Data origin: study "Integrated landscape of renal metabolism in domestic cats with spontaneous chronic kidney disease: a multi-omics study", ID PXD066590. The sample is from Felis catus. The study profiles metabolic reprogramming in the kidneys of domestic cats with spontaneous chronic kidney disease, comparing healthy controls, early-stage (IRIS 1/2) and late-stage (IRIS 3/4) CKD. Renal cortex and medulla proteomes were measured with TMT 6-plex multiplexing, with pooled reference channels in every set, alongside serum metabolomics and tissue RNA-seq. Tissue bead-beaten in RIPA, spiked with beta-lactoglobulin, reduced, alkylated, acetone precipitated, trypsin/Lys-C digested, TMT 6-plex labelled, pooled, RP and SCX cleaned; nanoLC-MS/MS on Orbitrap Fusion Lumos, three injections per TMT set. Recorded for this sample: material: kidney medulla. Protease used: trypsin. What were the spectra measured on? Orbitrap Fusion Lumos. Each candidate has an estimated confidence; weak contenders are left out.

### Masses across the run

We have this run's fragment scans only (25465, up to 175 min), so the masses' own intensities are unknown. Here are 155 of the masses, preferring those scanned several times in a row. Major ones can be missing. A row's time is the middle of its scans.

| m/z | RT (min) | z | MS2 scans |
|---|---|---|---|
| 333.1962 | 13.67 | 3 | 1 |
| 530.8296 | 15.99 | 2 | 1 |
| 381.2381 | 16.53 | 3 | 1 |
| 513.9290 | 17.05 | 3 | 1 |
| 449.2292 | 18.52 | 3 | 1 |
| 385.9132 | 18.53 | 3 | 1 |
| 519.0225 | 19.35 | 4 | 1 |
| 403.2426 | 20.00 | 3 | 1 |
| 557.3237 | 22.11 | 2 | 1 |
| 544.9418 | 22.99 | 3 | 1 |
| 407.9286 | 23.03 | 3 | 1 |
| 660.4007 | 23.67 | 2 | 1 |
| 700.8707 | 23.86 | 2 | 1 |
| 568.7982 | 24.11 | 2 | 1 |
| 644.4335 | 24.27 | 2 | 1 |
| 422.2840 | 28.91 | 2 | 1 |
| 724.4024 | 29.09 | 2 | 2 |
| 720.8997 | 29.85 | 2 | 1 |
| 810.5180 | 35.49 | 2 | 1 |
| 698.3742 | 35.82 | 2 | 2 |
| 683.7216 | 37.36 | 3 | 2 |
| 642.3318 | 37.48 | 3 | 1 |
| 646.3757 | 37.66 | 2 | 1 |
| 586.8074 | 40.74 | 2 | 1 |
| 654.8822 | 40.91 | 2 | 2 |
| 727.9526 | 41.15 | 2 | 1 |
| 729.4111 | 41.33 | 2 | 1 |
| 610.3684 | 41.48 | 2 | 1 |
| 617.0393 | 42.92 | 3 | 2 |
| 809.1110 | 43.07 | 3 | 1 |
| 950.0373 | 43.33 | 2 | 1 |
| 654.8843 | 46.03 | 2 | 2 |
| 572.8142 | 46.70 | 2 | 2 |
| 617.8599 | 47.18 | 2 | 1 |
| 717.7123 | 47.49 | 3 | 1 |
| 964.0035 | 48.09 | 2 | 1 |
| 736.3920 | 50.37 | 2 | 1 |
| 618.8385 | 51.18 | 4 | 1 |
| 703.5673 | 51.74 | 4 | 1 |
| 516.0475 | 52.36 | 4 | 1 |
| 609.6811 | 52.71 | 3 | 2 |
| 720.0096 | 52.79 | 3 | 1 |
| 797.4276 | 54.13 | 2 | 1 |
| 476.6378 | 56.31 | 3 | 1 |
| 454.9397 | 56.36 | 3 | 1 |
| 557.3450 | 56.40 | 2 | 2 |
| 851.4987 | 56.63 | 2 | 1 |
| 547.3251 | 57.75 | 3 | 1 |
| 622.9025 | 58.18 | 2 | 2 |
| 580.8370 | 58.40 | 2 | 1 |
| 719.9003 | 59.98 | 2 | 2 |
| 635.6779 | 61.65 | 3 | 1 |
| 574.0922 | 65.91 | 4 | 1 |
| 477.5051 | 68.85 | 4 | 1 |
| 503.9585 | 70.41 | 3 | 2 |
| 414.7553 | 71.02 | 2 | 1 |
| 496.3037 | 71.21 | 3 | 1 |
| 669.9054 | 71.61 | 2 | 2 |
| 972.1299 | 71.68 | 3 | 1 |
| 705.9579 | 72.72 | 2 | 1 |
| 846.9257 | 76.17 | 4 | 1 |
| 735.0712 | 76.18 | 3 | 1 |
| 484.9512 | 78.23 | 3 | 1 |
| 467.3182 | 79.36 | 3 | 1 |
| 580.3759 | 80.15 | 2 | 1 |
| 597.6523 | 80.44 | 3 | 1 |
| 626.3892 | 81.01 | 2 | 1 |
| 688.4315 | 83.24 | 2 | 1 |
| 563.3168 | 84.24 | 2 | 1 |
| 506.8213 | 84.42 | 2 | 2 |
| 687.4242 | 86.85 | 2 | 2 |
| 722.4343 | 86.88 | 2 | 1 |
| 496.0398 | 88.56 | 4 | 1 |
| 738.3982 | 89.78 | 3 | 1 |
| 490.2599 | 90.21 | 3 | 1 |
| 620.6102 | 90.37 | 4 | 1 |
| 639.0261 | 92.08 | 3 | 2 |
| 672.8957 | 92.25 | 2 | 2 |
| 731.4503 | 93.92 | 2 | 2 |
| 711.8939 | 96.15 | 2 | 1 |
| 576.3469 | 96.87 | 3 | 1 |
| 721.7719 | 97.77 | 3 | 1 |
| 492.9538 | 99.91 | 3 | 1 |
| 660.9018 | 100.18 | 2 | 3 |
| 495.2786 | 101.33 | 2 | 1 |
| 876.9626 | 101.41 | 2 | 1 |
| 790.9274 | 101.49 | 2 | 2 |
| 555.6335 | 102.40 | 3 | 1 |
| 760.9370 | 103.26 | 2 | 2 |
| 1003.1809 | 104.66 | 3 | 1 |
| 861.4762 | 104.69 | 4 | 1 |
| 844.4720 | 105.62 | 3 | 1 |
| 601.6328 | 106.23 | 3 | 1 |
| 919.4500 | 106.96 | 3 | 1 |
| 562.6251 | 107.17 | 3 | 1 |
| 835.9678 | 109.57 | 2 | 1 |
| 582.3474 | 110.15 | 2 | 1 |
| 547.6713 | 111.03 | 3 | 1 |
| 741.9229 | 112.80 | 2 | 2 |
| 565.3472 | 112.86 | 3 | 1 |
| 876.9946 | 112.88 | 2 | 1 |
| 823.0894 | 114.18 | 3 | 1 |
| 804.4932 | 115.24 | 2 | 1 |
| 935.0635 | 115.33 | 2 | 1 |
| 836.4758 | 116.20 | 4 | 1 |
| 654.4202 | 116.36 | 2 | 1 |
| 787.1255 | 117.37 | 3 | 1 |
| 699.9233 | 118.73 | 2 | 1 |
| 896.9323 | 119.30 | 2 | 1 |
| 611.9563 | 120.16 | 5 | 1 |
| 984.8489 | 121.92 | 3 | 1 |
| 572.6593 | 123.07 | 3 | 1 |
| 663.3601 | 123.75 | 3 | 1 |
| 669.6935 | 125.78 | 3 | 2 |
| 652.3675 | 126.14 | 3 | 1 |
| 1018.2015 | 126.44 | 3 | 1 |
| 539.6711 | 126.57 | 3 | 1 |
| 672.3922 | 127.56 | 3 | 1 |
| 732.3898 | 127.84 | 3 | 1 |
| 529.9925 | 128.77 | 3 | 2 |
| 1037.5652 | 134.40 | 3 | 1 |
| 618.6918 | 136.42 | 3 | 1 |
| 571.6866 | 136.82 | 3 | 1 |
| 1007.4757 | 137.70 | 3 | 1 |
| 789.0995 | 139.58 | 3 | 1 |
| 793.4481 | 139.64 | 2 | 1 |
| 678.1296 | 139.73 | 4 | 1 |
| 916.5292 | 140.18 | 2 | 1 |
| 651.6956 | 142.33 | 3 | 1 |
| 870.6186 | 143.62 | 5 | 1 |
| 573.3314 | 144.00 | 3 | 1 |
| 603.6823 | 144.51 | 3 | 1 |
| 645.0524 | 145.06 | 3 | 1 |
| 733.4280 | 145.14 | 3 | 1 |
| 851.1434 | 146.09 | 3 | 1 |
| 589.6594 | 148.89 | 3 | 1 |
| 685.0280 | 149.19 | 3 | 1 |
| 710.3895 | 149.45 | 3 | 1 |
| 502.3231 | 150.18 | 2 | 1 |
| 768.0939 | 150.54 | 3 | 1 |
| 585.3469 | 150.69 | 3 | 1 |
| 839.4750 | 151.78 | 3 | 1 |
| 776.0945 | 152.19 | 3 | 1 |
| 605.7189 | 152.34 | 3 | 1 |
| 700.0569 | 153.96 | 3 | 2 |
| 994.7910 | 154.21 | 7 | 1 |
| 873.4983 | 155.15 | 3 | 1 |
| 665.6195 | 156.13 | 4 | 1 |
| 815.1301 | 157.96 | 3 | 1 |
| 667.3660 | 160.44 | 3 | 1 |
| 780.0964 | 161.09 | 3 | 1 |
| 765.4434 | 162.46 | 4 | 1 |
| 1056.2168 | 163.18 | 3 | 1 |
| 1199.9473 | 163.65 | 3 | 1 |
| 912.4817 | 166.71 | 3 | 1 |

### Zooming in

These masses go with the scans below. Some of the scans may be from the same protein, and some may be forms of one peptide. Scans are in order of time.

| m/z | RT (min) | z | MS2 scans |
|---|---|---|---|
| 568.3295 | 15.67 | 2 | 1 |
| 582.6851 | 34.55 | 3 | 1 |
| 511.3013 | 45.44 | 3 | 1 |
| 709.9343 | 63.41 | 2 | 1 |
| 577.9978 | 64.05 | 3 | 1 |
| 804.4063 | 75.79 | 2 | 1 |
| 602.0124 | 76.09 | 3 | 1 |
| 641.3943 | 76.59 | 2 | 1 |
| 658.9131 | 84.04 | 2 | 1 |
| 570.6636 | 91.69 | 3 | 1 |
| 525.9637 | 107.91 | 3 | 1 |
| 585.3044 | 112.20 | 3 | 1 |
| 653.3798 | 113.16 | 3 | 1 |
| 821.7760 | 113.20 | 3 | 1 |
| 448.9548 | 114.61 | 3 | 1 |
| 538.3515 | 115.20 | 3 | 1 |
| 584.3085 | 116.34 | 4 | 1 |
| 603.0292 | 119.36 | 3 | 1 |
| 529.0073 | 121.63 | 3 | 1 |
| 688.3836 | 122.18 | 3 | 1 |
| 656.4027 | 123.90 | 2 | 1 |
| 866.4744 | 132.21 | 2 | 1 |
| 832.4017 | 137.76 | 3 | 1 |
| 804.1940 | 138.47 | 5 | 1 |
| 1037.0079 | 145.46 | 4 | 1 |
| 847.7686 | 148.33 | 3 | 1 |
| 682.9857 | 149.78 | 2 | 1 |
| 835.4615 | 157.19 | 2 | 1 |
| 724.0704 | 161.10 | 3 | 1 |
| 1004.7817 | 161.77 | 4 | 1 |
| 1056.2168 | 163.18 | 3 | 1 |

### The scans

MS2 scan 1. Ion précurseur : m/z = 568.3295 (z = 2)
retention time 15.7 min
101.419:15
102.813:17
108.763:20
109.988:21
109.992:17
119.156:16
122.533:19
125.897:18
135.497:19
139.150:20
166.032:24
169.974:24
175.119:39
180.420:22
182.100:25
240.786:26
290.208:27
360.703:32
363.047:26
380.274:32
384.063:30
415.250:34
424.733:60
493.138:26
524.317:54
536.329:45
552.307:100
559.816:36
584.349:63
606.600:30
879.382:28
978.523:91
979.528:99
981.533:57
What each peak is:
175.119  y1
584.349  y5
415.250  b2
552.307  b3
360.703  b5++
424.733  b6++
524.317  a3
559.816  precursor-NH3++
Top candidate: [+229.1629]-GQHPAQLR [very likely, 95%]

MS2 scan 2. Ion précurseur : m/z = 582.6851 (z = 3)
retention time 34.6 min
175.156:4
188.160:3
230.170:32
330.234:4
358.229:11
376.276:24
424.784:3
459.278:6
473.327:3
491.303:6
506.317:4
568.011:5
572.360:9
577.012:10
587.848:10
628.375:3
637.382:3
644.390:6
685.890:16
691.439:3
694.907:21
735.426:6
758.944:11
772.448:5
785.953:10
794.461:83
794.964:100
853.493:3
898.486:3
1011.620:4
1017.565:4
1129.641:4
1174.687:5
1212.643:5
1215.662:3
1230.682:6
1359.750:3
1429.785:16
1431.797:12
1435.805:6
What each peak is:
376.276  y1
491.303  y2
424.784  y3++
1011.620  y4
506.317  y4++
1174.687  y5
587.848  y5++
644.390  y6++
694.907  y7++
358.229  b1
459.278  b2
572.360  b3
735.426  b4
898.486  b5
628.375  b6++
685.890  b7++
330.234  a1
577.012  precursor-NH3+++
230.170  cleaved tag
Top candidate: [+229.1629]-QTLYYK[+229.1629]DK[+229.1629] [near certain, 99%]

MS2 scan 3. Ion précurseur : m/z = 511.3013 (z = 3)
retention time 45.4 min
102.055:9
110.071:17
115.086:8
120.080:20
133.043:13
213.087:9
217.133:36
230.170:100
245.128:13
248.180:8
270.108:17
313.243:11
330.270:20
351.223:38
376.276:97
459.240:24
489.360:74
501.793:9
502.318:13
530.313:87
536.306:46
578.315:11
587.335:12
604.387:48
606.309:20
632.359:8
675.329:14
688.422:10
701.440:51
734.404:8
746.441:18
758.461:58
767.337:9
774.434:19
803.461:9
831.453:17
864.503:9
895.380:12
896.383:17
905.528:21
What each peak is:
376.276  y1
489.360  y2
604.387  y3
701.440  y4
351.223  y4++
758.461  y5
905.528  y6
501.793  y7++
530.313  b3
774.434  b5
831.453  b6
502.318  a3
746.441  a5
803.461  a6
213.087  int(PD)
217.133  int(PF-CO)
245.128  int(PF)
270.108  int(GPD)
120.080  F immonium
230.170  cleaved tag
Top candidate: GDK[+229.1629]PFGPDLK[+229.1629] [near certain, 99%]

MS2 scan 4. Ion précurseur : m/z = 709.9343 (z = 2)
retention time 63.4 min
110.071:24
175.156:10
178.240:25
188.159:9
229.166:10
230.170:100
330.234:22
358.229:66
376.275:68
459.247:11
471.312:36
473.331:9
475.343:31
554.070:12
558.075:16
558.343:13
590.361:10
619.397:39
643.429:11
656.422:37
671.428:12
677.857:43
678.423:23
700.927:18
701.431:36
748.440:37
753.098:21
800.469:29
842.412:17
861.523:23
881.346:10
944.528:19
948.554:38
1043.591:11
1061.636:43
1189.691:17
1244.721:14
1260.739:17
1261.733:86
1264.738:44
What each peak is:
376.275  y1
475.343  y2
619.397  y4
748.440  y5
861.523  y6
948.554  y7
1061.636  y8
358.229  b1
471.312  b2
558.343  b3
671.428  b4
800.469  b5
944.528  b7
1043.591  b8
330.234  a1
643.429  a4
700.927  precursor-H2O++
230.170  cleaved tag
Top candidate: [+229.1629]-QISLEGSVK[+229.1629] [near certain, 99%]

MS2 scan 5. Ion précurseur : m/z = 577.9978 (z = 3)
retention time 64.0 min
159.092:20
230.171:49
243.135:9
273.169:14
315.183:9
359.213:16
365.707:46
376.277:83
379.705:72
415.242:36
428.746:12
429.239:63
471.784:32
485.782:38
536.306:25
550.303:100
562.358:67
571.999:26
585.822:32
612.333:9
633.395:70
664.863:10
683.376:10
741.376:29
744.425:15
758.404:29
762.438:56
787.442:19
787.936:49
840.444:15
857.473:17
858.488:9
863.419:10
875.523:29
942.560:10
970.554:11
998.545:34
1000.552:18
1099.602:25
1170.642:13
What each peak is:
376.277  y1
562.358  y2
633.395  y3
762.438  y4
875.523  y5
315.183  b3++
758.404  b4
379.705  b4++
857.473  b5
429.239  b5++
970.554  b6
485.782  b6++
1099.602  b7
550.303  b7++
1170.642  b8
585.822  b8++
273.169  y2-NH3++
744.425  y4-H2O
858.488  y5-NH3
664.863  y9-H2O++
612.333  b3-NH3
741.376  b4-NH3
840.444  b5-NH3
942.560  a6
571.999  precursor-H2O+++
243.135  int(LE)
159.092  W immonium
230.171  cleaved tag
Top candidate: [+229.1629]-RENEVLEAWK[+229.1629] [near certain, 99%]

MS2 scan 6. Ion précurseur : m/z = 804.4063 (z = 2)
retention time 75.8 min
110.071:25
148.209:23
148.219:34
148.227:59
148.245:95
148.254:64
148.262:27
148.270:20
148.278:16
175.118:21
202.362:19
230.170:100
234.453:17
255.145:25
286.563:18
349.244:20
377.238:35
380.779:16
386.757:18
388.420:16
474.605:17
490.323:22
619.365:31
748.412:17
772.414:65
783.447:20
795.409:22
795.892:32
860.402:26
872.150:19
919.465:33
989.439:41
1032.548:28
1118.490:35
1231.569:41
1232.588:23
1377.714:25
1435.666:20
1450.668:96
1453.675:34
What each peak is:
175.118  y1
860.402  y8
989.439  y9
1118.490  y10
1231.569  y11
377.238  b1
490.323  b2
619.365  b3
748.412  b4
919.465  b6
1032.548  b7
255.145  y2-NH3
349.244  a1
795.409  precursor-H2O++
795.892  precursor-NH3++
230.170  cleaved tag
Top candidate: [+229.1629]-FLEENGIC[+57.0215]SGPR [near certain, 99%]

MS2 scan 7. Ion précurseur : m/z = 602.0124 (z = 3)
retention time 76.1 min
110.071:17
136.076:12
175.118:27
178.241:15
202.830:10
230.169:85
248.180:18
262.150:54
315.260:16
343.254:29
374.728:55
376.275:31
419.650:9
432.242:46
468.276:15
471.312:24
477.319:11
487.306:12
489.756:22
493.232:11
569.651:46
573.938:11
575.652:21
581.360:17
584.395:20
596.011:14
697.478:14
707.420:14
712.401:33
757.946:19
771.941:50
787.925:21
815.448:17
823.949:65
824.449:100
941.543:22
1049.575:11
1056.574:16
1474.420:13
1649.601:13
What each peak is:
175.118  y1
262.150  y2
374.728  y4++
432.242  y5++
489.756  y6++
343.254  b1
471.312  b2
584.395  b3
697.478  b4
941.543  b6
1056.574  b7
707.420  b8++
771.941  b9++
315.260  a1
596.011  precursor-H2O+++
487.306  int(K[+229.1629]E)
230.169  cleaved tag
Top candidate: [+229.1629]-LQLLEDDK[+229.1629]ESR [near certain, 99%]

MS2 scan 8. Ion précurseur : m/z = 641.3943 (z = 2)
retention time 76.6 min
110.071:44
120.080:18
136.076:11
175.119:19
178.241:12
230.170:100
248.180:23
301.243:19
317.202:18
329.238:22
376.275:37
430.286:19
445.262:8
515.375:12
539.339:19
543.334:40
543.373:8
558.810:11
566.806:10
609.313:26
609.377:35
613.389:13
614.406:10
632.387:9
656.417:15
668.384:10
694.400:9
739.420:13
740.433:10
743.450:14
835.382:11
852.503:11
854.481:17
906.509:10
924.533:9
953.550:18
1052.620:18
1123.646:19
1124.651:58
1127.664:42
What each peak is:
376.275  y1
539.339  y2
668.384  y3
739.420  y4
852.503  y5
317.202  b1
430.286  b2
543.373  b3
614.406  b4
743.450  b5
906.509  b6
515.375  a3
632.387  precursor-H2O++
136.076  Y immonium
230.170  cleaved tag
Top candidate: [+229.1629]-SILAEYK[+229.1629] [near certain, 99%]

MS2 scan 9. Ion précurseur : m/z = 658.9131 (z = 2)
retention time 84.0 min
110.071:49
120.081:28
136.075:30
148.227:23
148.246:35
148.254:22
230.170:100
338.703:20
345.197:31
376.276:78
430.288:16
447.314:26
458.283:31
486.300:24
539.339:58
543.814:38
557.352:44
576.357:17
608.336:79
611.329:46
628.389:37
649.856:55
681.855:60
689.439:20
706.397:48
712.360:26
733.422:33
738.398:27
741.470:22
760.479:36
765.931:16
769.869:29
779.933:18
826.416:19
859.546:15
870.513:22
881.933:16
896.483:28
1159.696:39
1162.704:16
What each peak is:
376.276  y1
447.314  y2
576.357  y3
689.439  y4
760.479  y5
859.546  y6
345.197  b1
458.283  b2
557.352  b3
628.389  b4
741.470  b5
870.513  b6
539.339  b3-H2O
430.288  a2
230.170  cleaved tag
Top candidate: [+229.1629]-DLVAIEAK[+229.1629] [near certain, 99%]

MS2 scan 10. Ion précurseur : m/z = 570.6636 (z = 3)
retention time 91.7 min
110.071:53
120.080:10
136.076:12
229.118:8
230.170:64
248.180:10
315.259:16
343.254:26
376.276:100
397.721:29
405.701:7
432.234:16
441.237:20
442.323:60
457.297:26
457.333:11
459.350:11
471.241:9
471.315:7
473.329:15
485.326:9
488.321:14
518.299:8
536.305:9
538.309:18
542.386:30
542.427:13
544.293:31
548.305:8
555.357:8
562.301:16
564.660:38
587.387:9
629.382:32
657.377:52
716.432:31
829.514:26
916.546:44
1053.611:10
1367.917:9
What each peak is:
488.321  y4
587.387  y5
716.432  y6
829.514  y7
916.546  y8
1053.611  y9
544.293  b3
657.377  b4
397.721  b5++
441.237  b6++
562.301  b8++
518.299  y9-H2O++
432.234  b6-H2O++
629.382  a4
564.660  precursor-H2O+++
229.118  int(EV)
110.071  H immonium
230.170  cleaved tag
Top candidate: [+229.1629]-EQGIHSLEVLVTR [near certain, 99%]

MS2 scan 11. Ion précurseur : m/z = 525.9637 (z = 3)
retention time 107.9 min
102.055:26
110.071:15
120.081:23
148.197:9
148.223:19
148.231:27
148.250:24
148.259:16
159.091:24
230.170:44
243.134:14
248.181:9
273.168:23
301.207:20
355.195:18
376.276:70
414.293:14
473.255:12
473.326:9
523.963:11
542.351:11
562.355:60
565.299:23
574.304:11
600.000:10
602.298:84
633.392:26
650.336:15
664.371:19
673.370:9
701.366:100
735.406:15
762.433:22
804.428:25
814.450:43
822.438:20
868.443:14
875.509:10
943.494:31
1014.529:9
Against scan 5, this peptide measures about 156.10 Da lighter. Recurring here: that scan's y1, y2, y3 and y4. Moved by the same mass: scan 5's b4 to 602.298 (b3 here), b5 to 701.366 (b4 here), b6 to 814.450 (b5 here), b7 to 943.494 (b6 here), b8 to 1014.529 (b7 here).
What each peak is:
376.276  y1
562.355  y2
633.392  y3
762.433  y4
473.255  b2
602.298  b3
701.366  b4
814.450  b5
943.494  b6
1014.529  b7
273.168  y2-NH3++
574.304  a3
673.370  a4
243.134  int(LE)
102.055  E immonium
159.091  W immonium
230.170  cleaved tag
Top candidate: [+229.1629]-ENEVLEAWK[+229.1629] [near certain, 99%]

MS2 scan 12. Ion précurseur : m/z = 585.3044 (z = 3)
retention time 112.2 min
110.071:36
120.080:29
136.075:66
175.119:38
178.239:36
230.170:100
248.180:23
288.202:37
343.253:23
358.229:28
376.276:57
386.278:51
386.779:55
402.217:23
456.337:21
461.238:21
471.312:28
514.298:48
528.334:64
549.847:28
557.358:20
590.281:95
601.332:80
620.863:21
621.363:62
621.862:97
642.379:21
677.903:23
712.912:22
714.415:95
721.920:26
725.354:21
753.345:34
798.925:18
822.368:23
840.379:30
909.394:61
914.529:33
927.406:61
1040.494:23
What each peak is:
175.119  y1
288.202  y2
514.298  y4
601.332  y5
714.415  y6
914.529  y8
461.238  b2
590.281  b3
753.345  b4
840.379  b5
927.406  b6
1040.494  b7
822.368  b5-H2O
909.394  b6-H2O
136.075  Y immonium
230.170  cleaved tag
Top candidate: [+229.1629]-C[+57.0215]AEYSSLLSPELR [near certain, 99%]

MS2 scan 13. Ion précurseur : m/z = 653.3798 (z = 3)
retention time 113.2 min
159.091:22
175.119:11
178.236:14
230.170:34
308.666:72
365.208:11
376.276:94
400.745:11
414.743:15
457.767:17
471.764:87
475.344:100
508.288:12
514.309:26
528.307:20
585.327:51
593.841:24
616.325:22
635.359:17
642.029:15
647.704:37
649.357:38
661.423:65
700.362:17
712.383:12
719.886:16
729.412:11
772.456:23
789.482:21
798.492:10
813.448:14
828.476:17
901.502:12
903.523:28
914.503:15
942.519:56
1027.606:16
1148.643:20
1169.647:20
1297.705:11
What each peak is:
376.276  y1
475.344  y2
661.423  y3
789.482  y4
903.523  y5
616.325  b3
308.666  b3++
729.412  b4
365.208  b4++
828.476  b5
414.743  b5++
942.519  b6
471.764  b6++
528.307  b7++
1169.647  b8
585.327  b8++
1297.705  b9
649.357  b9++
772.456  y4-NH3
712.383  b4-NH3
647.704  precursor-NH3+++
159.091  W immonium
230.170  cleaved tag
Top candidate: [+229.1629]-RDDLVNINQWVK[+229.1629] [near certain, 99%]

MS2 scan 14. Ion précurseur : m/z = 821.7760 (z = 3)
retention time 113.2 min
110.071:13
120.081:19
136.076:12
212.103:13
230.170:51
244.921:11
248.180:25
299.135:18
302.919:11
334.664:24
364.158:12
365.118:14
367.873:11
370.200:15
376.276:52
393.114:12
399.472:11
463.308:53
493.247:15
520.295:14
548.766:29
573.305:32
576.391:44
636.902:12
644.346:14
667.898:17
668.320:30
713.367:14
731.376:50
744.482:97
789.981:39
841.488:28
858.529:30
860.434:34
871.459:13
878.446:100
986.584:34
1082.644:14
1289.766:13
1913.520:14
What each peak is:
376.276  y1
463.308  y2
576.391  y3
744.482  y5
858.529  y6
986.584  y8
573.305  b3
644.346  b4
731.376  b5
878.446  b6
1082.644  y9-NH3
713.367  b5-H2O
860.434  b6-H2O
212.103  int(NP)
299.135  int(PSGG)
120.081  F immonium
230.170  cleaved tag
Top candidate: [+229.1629]-VEDASFPSGGSTIGANPALSK[+229.1629] [near certain, 99%]

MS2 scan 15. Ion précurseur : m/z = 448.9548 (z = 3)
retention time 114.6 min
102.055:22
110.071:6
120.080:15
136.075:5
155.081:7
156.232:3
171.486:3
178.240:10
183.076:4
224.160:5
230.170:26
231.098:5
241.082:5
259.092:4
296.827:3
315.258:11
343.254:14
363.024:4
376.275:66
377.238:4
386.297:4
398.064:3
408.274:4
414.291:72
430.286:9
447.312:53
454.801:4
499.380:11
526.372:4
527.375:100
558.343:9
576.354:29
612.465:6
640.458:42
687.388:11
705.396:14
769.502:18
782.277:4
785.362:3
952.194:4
What each peak is:
376.275  y1
447.312  y2
224.160  y2++
576.354  y3
705.396  y4
343.254  b1
414.291  b2
527.375  b3
640.458  b4
769.502  b5
430.286  y2-NH3
558.343  y3-H2O
687.388  y4-H2O
315.258  a1
386.297  a2
499.380  a3
612.465  a4
231.098  int(EE-CO)
241.082  int(EE-H2O)
259.092  int(EE)
102.055  E immonium
230.170  cleaved tag
Top candidate: [+229.1629]-IALLEEAK[+229.1629] [near certain, 98%]

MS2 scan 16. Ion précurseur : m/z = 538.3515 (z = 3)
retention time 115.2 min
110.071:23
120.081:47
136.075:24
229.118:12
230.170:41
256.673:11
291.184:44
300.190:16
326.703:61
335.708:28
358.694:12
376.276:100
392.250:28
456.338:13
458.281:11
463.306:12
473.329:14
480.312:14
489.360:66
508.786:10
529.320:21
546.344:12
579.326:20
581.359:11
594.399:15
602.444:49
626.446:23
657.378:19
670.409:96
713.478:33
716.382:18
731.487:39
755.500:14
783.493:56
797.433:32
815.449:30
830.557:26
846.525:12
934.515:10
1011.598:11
What each peak is:
376.276  y1
489.360  y2
602.444  y3
731.487  y4
830.557  y5
783.493  b5
392.250  b5++
1011.598  b7
713.478  y4-H2O
755.500  a5
670.409  int(SPK[+229.1629]Q)
230.170  cleaved tag
Top candidate: LSPK[+229.1629]QVEILK[+229.1629] [near certain, 98%]

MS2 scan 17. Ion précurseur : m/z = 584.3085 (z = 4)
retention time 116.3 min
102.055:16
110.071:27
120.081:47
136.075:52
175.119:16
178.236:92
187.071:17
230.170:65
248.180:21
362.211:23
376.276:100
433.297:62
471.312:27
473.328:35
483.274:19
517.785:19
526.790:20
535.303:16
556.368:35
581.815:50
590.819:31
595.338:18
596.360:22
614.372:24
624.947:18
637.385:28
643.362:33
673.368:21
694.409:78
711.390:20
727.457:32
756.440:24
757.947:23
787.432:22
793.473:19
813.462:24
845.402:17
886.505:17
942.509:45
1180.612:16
What each peak is:
376.276  y1
433.297  y2
596.360  y3
711.390  y4
362.211  b4++
483.274  b6++
526.790  b7++
590.819  b8++
517.785  b7-H2O++
581.815  b8-H2O++
102.055  E immonium
110.071  H immonium
136.075  Y immonium
230.170  cleaved tag
Top candidate: [+229.1629]-WLHGLESQIQSDDYGK[+229.1629] [near certain, 99%]

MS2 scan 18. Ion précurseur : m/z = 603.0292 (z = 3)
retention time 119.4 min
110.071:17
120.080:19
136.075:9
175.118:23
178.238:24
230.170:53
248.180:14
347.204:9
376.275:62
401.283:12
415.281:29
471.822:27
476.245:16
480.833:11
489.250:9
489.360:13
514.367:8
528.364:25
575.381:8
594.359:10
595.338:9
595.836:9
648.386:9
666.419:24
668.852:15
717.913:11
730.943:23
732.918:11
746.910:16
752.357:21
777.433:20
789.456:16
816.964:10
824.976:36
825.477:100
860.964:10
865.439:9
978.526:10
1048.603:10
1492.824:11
What each peak is:
175.118  y1
347.204  y3
476.245  y4
752.357  y6
865.439  y7
978.526  y8
732.918  y10++
415.281  b3++
471.822  b4++
528.364  b5++
666.419  b7++
730.943  b8++
120.080  F immonium
230.170  cleaved tag
Top candidate: [+229.1629]-LK[+229.1629]ELIFQ[+0.9840]ETAR [near certain, 98%]

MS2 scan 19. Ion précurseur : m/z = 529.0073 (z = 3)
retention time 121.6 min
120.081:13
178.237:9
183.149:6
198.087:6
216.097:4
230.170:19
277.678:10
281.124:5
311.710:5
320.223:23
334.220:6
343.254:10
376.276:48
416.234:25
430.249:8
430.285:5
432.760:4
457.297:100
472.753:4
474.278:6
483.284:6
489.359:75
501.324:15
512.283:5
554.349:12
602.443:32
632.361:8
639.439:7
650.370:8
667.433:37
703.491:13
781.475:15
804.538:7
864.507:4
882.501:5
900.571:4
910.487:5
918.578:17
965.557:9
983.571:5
What each peak is:
376.276  y1
489.359  y2
602.443  y3
703.491  y4
804.538  y5
918.578  y6
343.254  b1
457.297  b2
554.349  b3
667.433  b4
781.475  b5
983.571  b7
900.571  y6-H2O
864.507  b6-H2O
965.557  b7-H2O
639.439  a4
198.087  int(NT-H2O)
216.097  int(NT)
230.170  cleaved tag
Top candidate: [+229.1629]-LNPINTTLLK[+229.1629] [near certain, 99%]

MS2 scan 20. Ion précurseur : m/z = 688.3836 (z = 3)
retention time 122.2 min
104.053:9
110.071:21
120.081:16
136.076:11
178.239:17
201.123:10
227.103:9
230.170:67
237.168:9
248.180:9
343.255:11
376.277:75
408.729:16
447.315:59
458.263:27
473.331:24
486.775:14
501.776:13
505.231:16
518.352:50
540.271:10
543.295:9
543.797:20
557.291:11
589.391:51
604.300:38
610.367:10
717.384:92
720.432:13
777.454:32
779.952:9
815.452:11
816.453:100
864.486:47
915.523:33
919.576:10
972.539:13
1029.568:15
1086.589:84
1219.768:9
What each peak is:
376.277  y1
447.315  y2
518.352  y3
589.391  y4
720.432  y5
777.454  y6
864.486  y7
505.231  b2
604.300  b3
717.384  b4
816.453  b5
915.523  b6
972.539  b7
1029.568  b8
1086.589  b9
201.123  int(IS)
104.053  M immonium
230.170  cleaved tag
Top candidate: [+229.1629]-C[+57.0215]DVIVVGGGISGMAAAK[+229.1629] [near certain, 99%]

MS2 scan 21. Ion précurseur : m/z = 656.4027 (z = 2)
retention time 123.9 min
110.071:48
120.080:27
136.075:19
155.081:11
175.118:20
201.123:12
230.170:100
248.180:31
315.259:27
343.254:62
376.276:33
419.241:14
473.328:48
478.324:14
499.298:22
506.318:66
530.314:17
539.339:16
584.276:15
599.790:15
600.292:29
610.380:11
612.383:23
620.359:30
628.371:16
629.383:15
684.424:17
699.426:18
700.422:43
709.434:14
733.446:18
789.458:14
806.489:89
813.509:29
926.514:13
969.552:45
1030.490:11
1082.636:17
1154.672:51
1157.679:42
What each peak is:
175.118  y1
499.298  y5
612.383  y6
709.434  y7
806.489  y8
969.552  y9
343.254  b1
506.318  b2
700.422  b4
813.509  b5
789.458  y8-NH3
315.259  a1
478.324  a2
155.081  int(PG)
136.075  Y immonium
230.170  cleaved tag
Top candidate: [+229.1629]-LYPPIPGIGR [near certain, 99%]

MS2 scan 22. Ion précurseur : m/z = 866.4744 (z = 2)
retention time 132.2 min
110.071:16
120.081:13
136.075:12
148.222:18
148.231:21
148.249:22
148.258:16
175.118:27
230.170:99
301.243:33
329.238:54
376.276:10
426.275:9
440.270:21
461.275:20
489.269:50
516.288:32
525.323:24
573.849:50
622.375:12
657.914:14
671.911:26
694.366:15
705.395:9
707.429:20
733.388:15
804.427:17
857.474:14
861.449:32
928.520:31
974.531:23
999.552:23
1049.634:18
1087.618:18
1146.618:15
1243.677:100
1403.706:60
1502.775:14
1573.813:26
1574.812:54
What each peak is:
175.118  y1
516.288  y5
928.520  y9
999.552  y10
1146.618  y11
1243.677  y12
1403.706  y13
329.238  b1
489.269  b2
733.388  b4
804.427  b5
861.449  b6
974.531  b7
1087.618  b8
301.243  a1
461.275  a2
705.395  a4
857.474  precursor-H2O++
120.081  F immonium
230.170  cleaved tag
Top candidate: [+229.1629]-VC[+57.0215]PFAGILENGAVR [near certain, 99%]

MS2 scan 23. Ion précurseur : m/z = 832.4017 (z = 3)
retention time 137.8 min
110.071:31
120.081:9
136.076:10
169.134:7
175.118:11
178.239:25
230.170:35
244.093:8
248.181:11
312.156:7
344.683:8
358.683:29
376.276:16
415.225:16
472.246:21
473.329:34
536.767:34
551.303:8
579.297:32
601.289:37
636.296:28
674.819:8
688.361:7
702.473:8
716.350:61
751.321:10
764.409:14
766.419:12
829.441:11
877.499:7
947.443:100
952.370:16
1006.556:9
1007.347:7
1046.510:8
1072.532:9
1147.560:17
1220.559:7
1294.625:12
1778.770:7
What each peak is:
175.118  y1
636.296  y5
751.321  y6
947.443  y8
1046.510  y9
1147.560  y10
1294.625  y11
579.297  b3
716.350  b4
358.683  b4++
829.441  b5
415.225  b5++
472.246  b6++
1072.532  b7
536.767  b7++
601.289  b8++
674.819  b9++
551.303  a3
688.361  a4
244.093  int(NE)
312.156  int(PVD)
110.071  H immonium
120.081  F immonium
230.170  cleaved tag
Top candidate: [+229.1629]-DSFHLNEEFTVPVDMMQAR [near certain, 99%]

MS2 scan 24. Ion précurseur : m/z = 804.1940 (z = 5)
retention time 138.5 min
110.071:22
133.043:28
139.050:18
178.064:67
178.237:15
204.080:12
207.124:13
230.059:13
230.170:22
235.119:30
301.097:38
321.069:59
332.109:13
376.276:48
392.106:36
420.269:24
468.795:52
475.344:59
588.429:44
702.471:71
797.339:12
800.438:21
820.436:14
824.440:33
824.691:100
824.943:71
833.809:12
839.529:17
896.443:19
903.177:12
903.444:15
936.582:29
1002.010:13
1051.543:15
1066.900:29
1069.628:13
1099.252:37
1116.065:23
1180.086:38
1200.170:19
What each peak is: -
Top candidate: not identified

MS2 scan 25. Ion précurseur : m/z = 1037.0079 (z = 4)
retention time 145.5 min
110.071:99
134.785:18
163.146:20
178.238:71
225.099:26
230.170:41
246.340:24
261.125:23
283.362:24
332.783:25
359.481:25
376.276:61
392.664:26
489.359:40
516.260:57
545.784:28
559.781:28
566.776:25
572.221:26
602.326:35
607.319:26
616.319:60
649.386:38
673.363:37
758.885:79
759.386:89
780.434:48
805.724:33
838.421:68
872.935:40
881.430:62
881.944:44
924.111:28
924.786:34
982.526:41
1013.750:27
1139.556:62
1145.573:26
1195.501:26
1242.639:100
What each peak is:
376.276  y1
489.359  y2
649.386  y3
780.434  y4
982.526  y6
1242.639  y8
516.260  b6++
559.781  b7++
616.319  b8++
758.885  b11++
881.430  b14++
924.111  b22+++
607.319  b8-H2O++
261.125  int(PY)
110.071  H immonium
230.170  cleaved tag
759.386  b11++ iso1
Top candidate: [+229.1629]-C[+57.0215]REEVQSLLGDGTSITWDHLDQMPYTTMC[+57.0215]IK[+229.1629] as its M+2 isotope [very likely, 90%]

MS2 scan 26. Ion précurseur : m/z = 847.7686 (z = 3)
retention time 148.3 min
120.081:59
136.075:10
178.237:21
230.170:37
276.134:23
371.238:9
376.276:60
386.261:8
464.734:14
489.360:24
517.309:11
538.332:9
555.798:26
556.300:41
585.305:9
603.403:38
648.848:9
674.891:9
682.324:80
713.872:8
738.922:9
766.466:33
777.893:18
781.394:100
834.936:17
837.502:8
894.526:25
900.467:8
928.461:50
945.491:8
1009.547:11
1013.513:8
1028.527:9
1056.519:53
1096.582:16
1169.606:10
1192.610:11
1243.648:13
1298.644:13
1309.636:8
What each peak is:
376.276  y1
489.360  y2
603.403  y3
766.466  y4
837.502  y5
894.526  y6
1009.547  y7
1096.582  y8
1243.648  y9
682.324  b4
781.394  b5
928.461  b6
1056.519  b7
1169.606  b8
1298.644  b9
900.467  a6
1028.527  a7
276.134  int(FQ)
120.081  F immonium
136.075  Y immonium
230.170  cleaved tag
Top candidate: [+229.1629]-SSYDVFQLEFSDGAYNIK[+229.1629] [near certain, 99%]

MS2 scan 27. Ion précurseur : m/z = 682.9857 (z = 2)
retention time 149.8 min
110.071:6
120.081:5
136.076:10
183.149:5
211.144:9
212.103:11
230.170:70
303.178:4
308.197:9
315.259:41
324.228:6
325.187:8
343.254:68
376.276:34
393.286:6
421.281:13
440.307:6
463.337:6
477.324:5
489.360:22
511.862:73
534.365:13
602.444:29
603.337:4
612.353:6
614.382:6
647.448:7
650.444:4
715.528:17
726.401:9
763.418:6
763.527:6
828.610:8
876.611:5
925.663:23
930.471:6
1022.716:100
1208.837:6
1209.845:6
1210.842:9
What each peak is:
376.276  y1
489.360  y2
602.444  y3
715.528  y4
828.610  y5
925.663  y6
463.337  y6++
1022.716  y7
511.862  y7++
343.254  b1
440.307  b2
650.444  b4
763.527  b5
876.611  b6
315.259  a1
183.149  int(PL-CO)
211.144  int(PL)
308.197  int(PPL)
324.228  int(PLI)
421.281  int(PPLI)
534.365  int(PPLIL)
647.448  int(PPLILL)
230.170  cleaved tag
Top candidate: [+229.1629]-LPPLILLK[+229.1629] [near certain, 99%]

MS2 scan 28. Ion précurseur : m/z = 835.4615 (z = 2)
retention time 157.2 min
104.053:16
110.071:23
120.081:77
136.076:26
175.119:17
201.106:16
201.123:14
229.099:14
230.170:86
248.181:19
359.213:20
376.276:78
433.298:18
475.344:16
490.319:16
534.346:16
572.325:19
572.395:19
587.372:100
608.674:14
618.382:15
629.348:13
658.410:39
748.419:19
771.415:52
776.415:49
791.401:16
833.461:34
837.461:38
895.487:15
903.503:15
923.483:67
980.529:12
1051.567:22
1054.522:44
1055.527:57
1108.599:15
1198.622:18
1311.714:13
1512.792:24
What each peak is:
175.119  y1
837.461  y7
1198.622  y10
1311.714  y11
359.213  b1
833.461  b5
980.529  b6
1051.567  b7
120.081  F immonium
230.170  cleaved tag
Top candidate: [+229.1629]-EIFVDFAPFLSR [near certain, 99%]
Likely interfering peptide: [+229.1629]-LNDGFFMPMLGFGTSAPNK[+229.1629], charge 3, m/z 834.77; its peaks: y1 376.276, y2 490.319, b3 572.325, y3 587.372, b4 629.348, y4 658.410, b5 776.415, b6 923.483, b7 1054.522

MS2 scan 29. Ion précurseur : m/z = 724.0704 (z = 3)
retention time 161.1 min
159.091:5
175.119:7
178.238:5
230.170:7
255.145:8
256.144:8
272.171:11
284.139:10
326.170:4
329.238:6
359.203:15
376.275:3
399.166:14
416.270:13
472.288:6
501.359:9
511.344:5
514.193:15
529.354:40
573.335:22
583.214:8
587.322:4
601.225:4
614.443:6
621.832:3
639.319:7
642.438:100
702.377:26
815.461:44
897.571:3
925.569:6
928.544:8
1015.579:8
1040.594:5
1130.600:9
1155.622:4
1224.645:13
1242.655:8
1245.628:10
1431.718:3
What each peak is:
175.119  y1
272.171  y2
359.203  y3
472.288  y4
573.335  y5
702.377  y6
815.461  y7
928.544  y8
1015.579  y9
1130.600  y10
1245.628  y11
1431.718  y12
329.238  b1
416.270  b2
529.354  b3
642.438  b4
925.569  b6
1040.594  b7
1155.622  b8
1242.655  b9
255.145  y2-NH3
511.344  b3-H2O
1224.645  b9-H2O
501.359  a3
614.443  a4
897.571  a6
256.144  int(PW-CO)
284.139  int(PW)
399.166  int(PWD)
514.193  int(PWDD)
601.225  int(PWDDS)
159.091  W immonium
230.170  cleaved tag
Top candidate: [+229.1629]-VSILPWDDSILETLSPR [near certain, 99%]

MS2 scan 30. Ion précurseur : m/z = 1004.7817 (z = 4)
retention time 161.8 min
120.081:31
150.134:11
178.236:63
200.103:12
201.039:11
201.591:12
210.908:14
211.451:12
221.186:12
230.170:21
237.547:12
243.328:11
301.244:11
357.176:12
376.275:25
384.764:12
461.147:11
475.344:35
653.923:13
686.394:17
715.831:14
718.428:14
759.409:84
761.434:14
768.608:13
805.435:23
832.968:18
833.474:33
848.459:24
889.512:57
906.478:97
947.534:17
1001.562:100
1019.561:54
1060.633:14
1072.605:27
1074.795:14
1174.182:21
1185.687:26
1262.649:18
What each peak is:
376.275  y1
475.344  y2
718.428  y5
1001.562  y7
1072.605  y8
1185.687  y9
759.409  b5
906.478  b6
1019.561  b7
1262.649  b9
301.244  a1
357.176  int(LQD)
120.081  F immonium
230.170  cleaved tag
Top candidate: [+229.1629]-VVSEDFLQDASASTSSLQDLLSAHVLAPWGADVK[+229.1629] as its M+1 isotope [very likely, 90%]

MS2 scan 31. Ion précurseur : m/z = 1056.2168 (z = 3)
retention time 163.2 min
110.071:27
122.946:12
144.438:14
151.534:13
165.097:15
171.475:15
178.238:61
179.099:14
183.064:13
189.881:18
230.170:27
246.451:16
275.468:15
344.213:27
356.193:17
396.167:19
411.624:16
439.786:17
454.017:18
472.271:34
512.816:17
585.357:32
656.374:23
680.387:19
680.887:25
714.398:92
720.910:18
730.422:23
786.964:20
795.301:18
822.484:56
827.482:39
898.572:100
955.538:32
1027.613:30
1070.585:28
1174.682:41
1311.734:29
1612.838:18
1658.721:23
What each peak is:
898.572  y8
1027.613  y9
1174.682  y10
1311.734  y11
656.374  y11++
1612.838  y13
344.213  b1
472.271  b2
585.357  b3
714.398  b4
827.482  b5
955.538  b6
356.193  int(IQN)
110.071  H immonium
230.170  cleaved tag
Top candidate: [+229.1629]-NQLEIQNLQEDWDHFEPLLSSLLR [very likely, 90%]

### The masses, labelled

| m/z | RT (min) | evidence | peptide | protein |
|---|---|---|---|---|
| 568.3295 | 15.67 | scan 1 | [+229.1629]-GQHPAQLR | PYCR3 |
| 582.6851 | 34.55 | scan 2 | [+229.1629]-QTLYYK[+229.1629]DK[+229.1629] | APOH |
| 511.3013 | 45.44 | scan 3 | GDK[+229.1629]PFGPDLK[+229.1629] | SERPINF2 |
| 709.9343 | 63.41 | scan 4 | [+229.1629]-QISLEGSVK[+229.1629] | CAVIN2 |
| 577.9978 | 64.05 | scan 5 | [+229.1629]-RENEVLEAWK[+229.1629] | SPTBN1 |
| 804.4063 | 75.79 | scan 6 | [+229.1629]-FLEENGIC[+57.0215]SGPR | MMP23B |
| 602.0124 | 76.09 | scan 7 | [+229.1629]-LQLLEDDK[+229.1629]ESR | PARP1 |
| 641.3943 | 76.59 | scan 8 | [+229.1629]-SILAEYK[+229.1629] | DRG1 |
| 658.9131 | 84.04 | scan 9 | [+229.1629]-DLVAIEAK[+229.1629] | SPTBN1 |
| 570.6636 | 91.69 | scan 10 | [+229.1629]-EQGIHSLEVLVTR | CLPB |
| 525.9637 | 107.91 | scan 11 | [+229.1629]-ENEVLEAWK[+229.1629] | SPTBN1 |
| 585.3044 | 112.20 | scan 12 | [+229.1629]-C[+57.0215]AEYSSLLSPELR | BST1 |
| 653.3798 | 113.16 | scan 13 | [+229.1629]-RDDLVNINQWVK[+229.1629] | SERPINF2 |
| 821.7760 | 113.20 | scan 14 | [+229.1629]-VEDASFPSGGSTIGANPALSK[+229.1629] | SCAF4 |
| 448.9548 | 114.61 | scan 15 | [+229.1629]-IALLEEAK[+229.1629] | RDX |
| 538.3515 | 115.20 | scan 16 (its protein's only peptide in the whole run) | LSPK[+229.1629]QVEILK[+229.1629] | MYO1A (rests on one peptide) |
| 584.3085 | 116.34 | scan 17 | [+229.1629]-WLHGLESQIQSDDYGK[+229.1629] | SPTBN1 |
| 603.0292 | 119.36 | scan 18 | [+229.1629]-LK[+229.1629]ELIFQ[+0.9840]ETAR | MAPK3 |
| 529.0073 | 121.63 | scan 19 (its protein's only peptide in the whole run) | [+229.1629]-LNPINTTLLK[+229.1629] | NDRG3 (rests on one peptide) |
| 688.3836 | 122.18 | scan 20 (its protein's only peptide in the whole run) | [+229.1629]-C[+57.0215]DVIVVGGGISGMAAAK[+229.1629] | MAOB (rests on one peptide) |
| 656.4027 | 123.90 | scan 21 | [+229.1629]-LYPPIPGIGR | CYP4A11 |
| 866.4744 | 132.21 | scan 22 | [+229.1629]-VC[+57.0215]PFAGILENGAVR | APOH |
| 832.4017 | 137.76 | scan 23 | [+229.1629]-DSFHLNEEFTVPVDMMQAR | SERPINF2 |
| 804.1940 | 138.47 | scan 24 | unlabelled | - |
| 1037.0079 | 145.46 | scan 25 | [+229.1629]-C[+57.0215]REEVQSLLGDGTSITWDHLDQMPYTTMC[+57.0215]IK[+229.1629] as its M+2 isotope | CYP4A11 |
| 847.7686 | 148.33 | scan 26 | [+229.1629]-SSYDVFQLEFSDGAYNIK[+229.1629] | FSCN1 |
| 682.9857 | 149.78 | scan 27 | [+229.1629]-LPPLILLK[+229.1629] | SERPINF2 |
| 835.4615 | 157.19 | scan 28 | [+229.1629]-EIFVDFAPFLSR | LRBA |
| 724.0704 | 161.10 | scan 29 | [+229.1629]-VSILPWDDSILETLSPR | MMP23B |
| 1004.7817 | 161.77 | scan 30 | [+229.1629]-VVSEDFLQDASASTSSLQDLLSAHVLAPWGADVK[+229.1629] as its M+1 isotope | PARP1 |
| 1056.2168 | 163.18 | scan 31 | [+229.1629]-NQLEIQNLQEDWDHFEPLLSSLLR | PDPR |

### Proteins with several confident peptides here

- Scans 2 and 22: 2 peptides of Beta-2-glycoprotein 1 (APOH, A0ABI7X0U0). These scans cover residues 83-96 and 222-229 of its 345 residues.
- Scans 3, 13, 23 and 27: 4 peptides of Serpin domain-containing protein (SERPINF2, A0ABI8AJH7). These scans cover residues 52-59, 206-217, 261-279 and 474-483 of its 499 residues.
- Scans 5, 9, 11 and 17: 4 peptides of Spectrin beta chain (SPTBN1, A0ABI7VRP5). These scans cover residues 991-998, 1382-1397 and 1872-1881 of its 2351 residues.
- Scans 6 and 29: 2 peptides of PNPLA domain-containing protein (MMP23B, A0ABI7YDC0). These scans cover residues 388-399 and 445-461 of its 596 residues.
- Scans 7 and 30: 2 peptides of Poly [ADP-ribose] polymerase (PARP1, A0ABI7WKR3). These scans cover residues 665-698 and 784-794 of its 1226 residues.
- Scans 21 and 25: 2 peptides of Cytochrome P450 family 4 subfamily A member 11 (CYP4A11, A0ABI7ZPL5). These scans cover residues 347-377 and 382-391 of its 510 residues.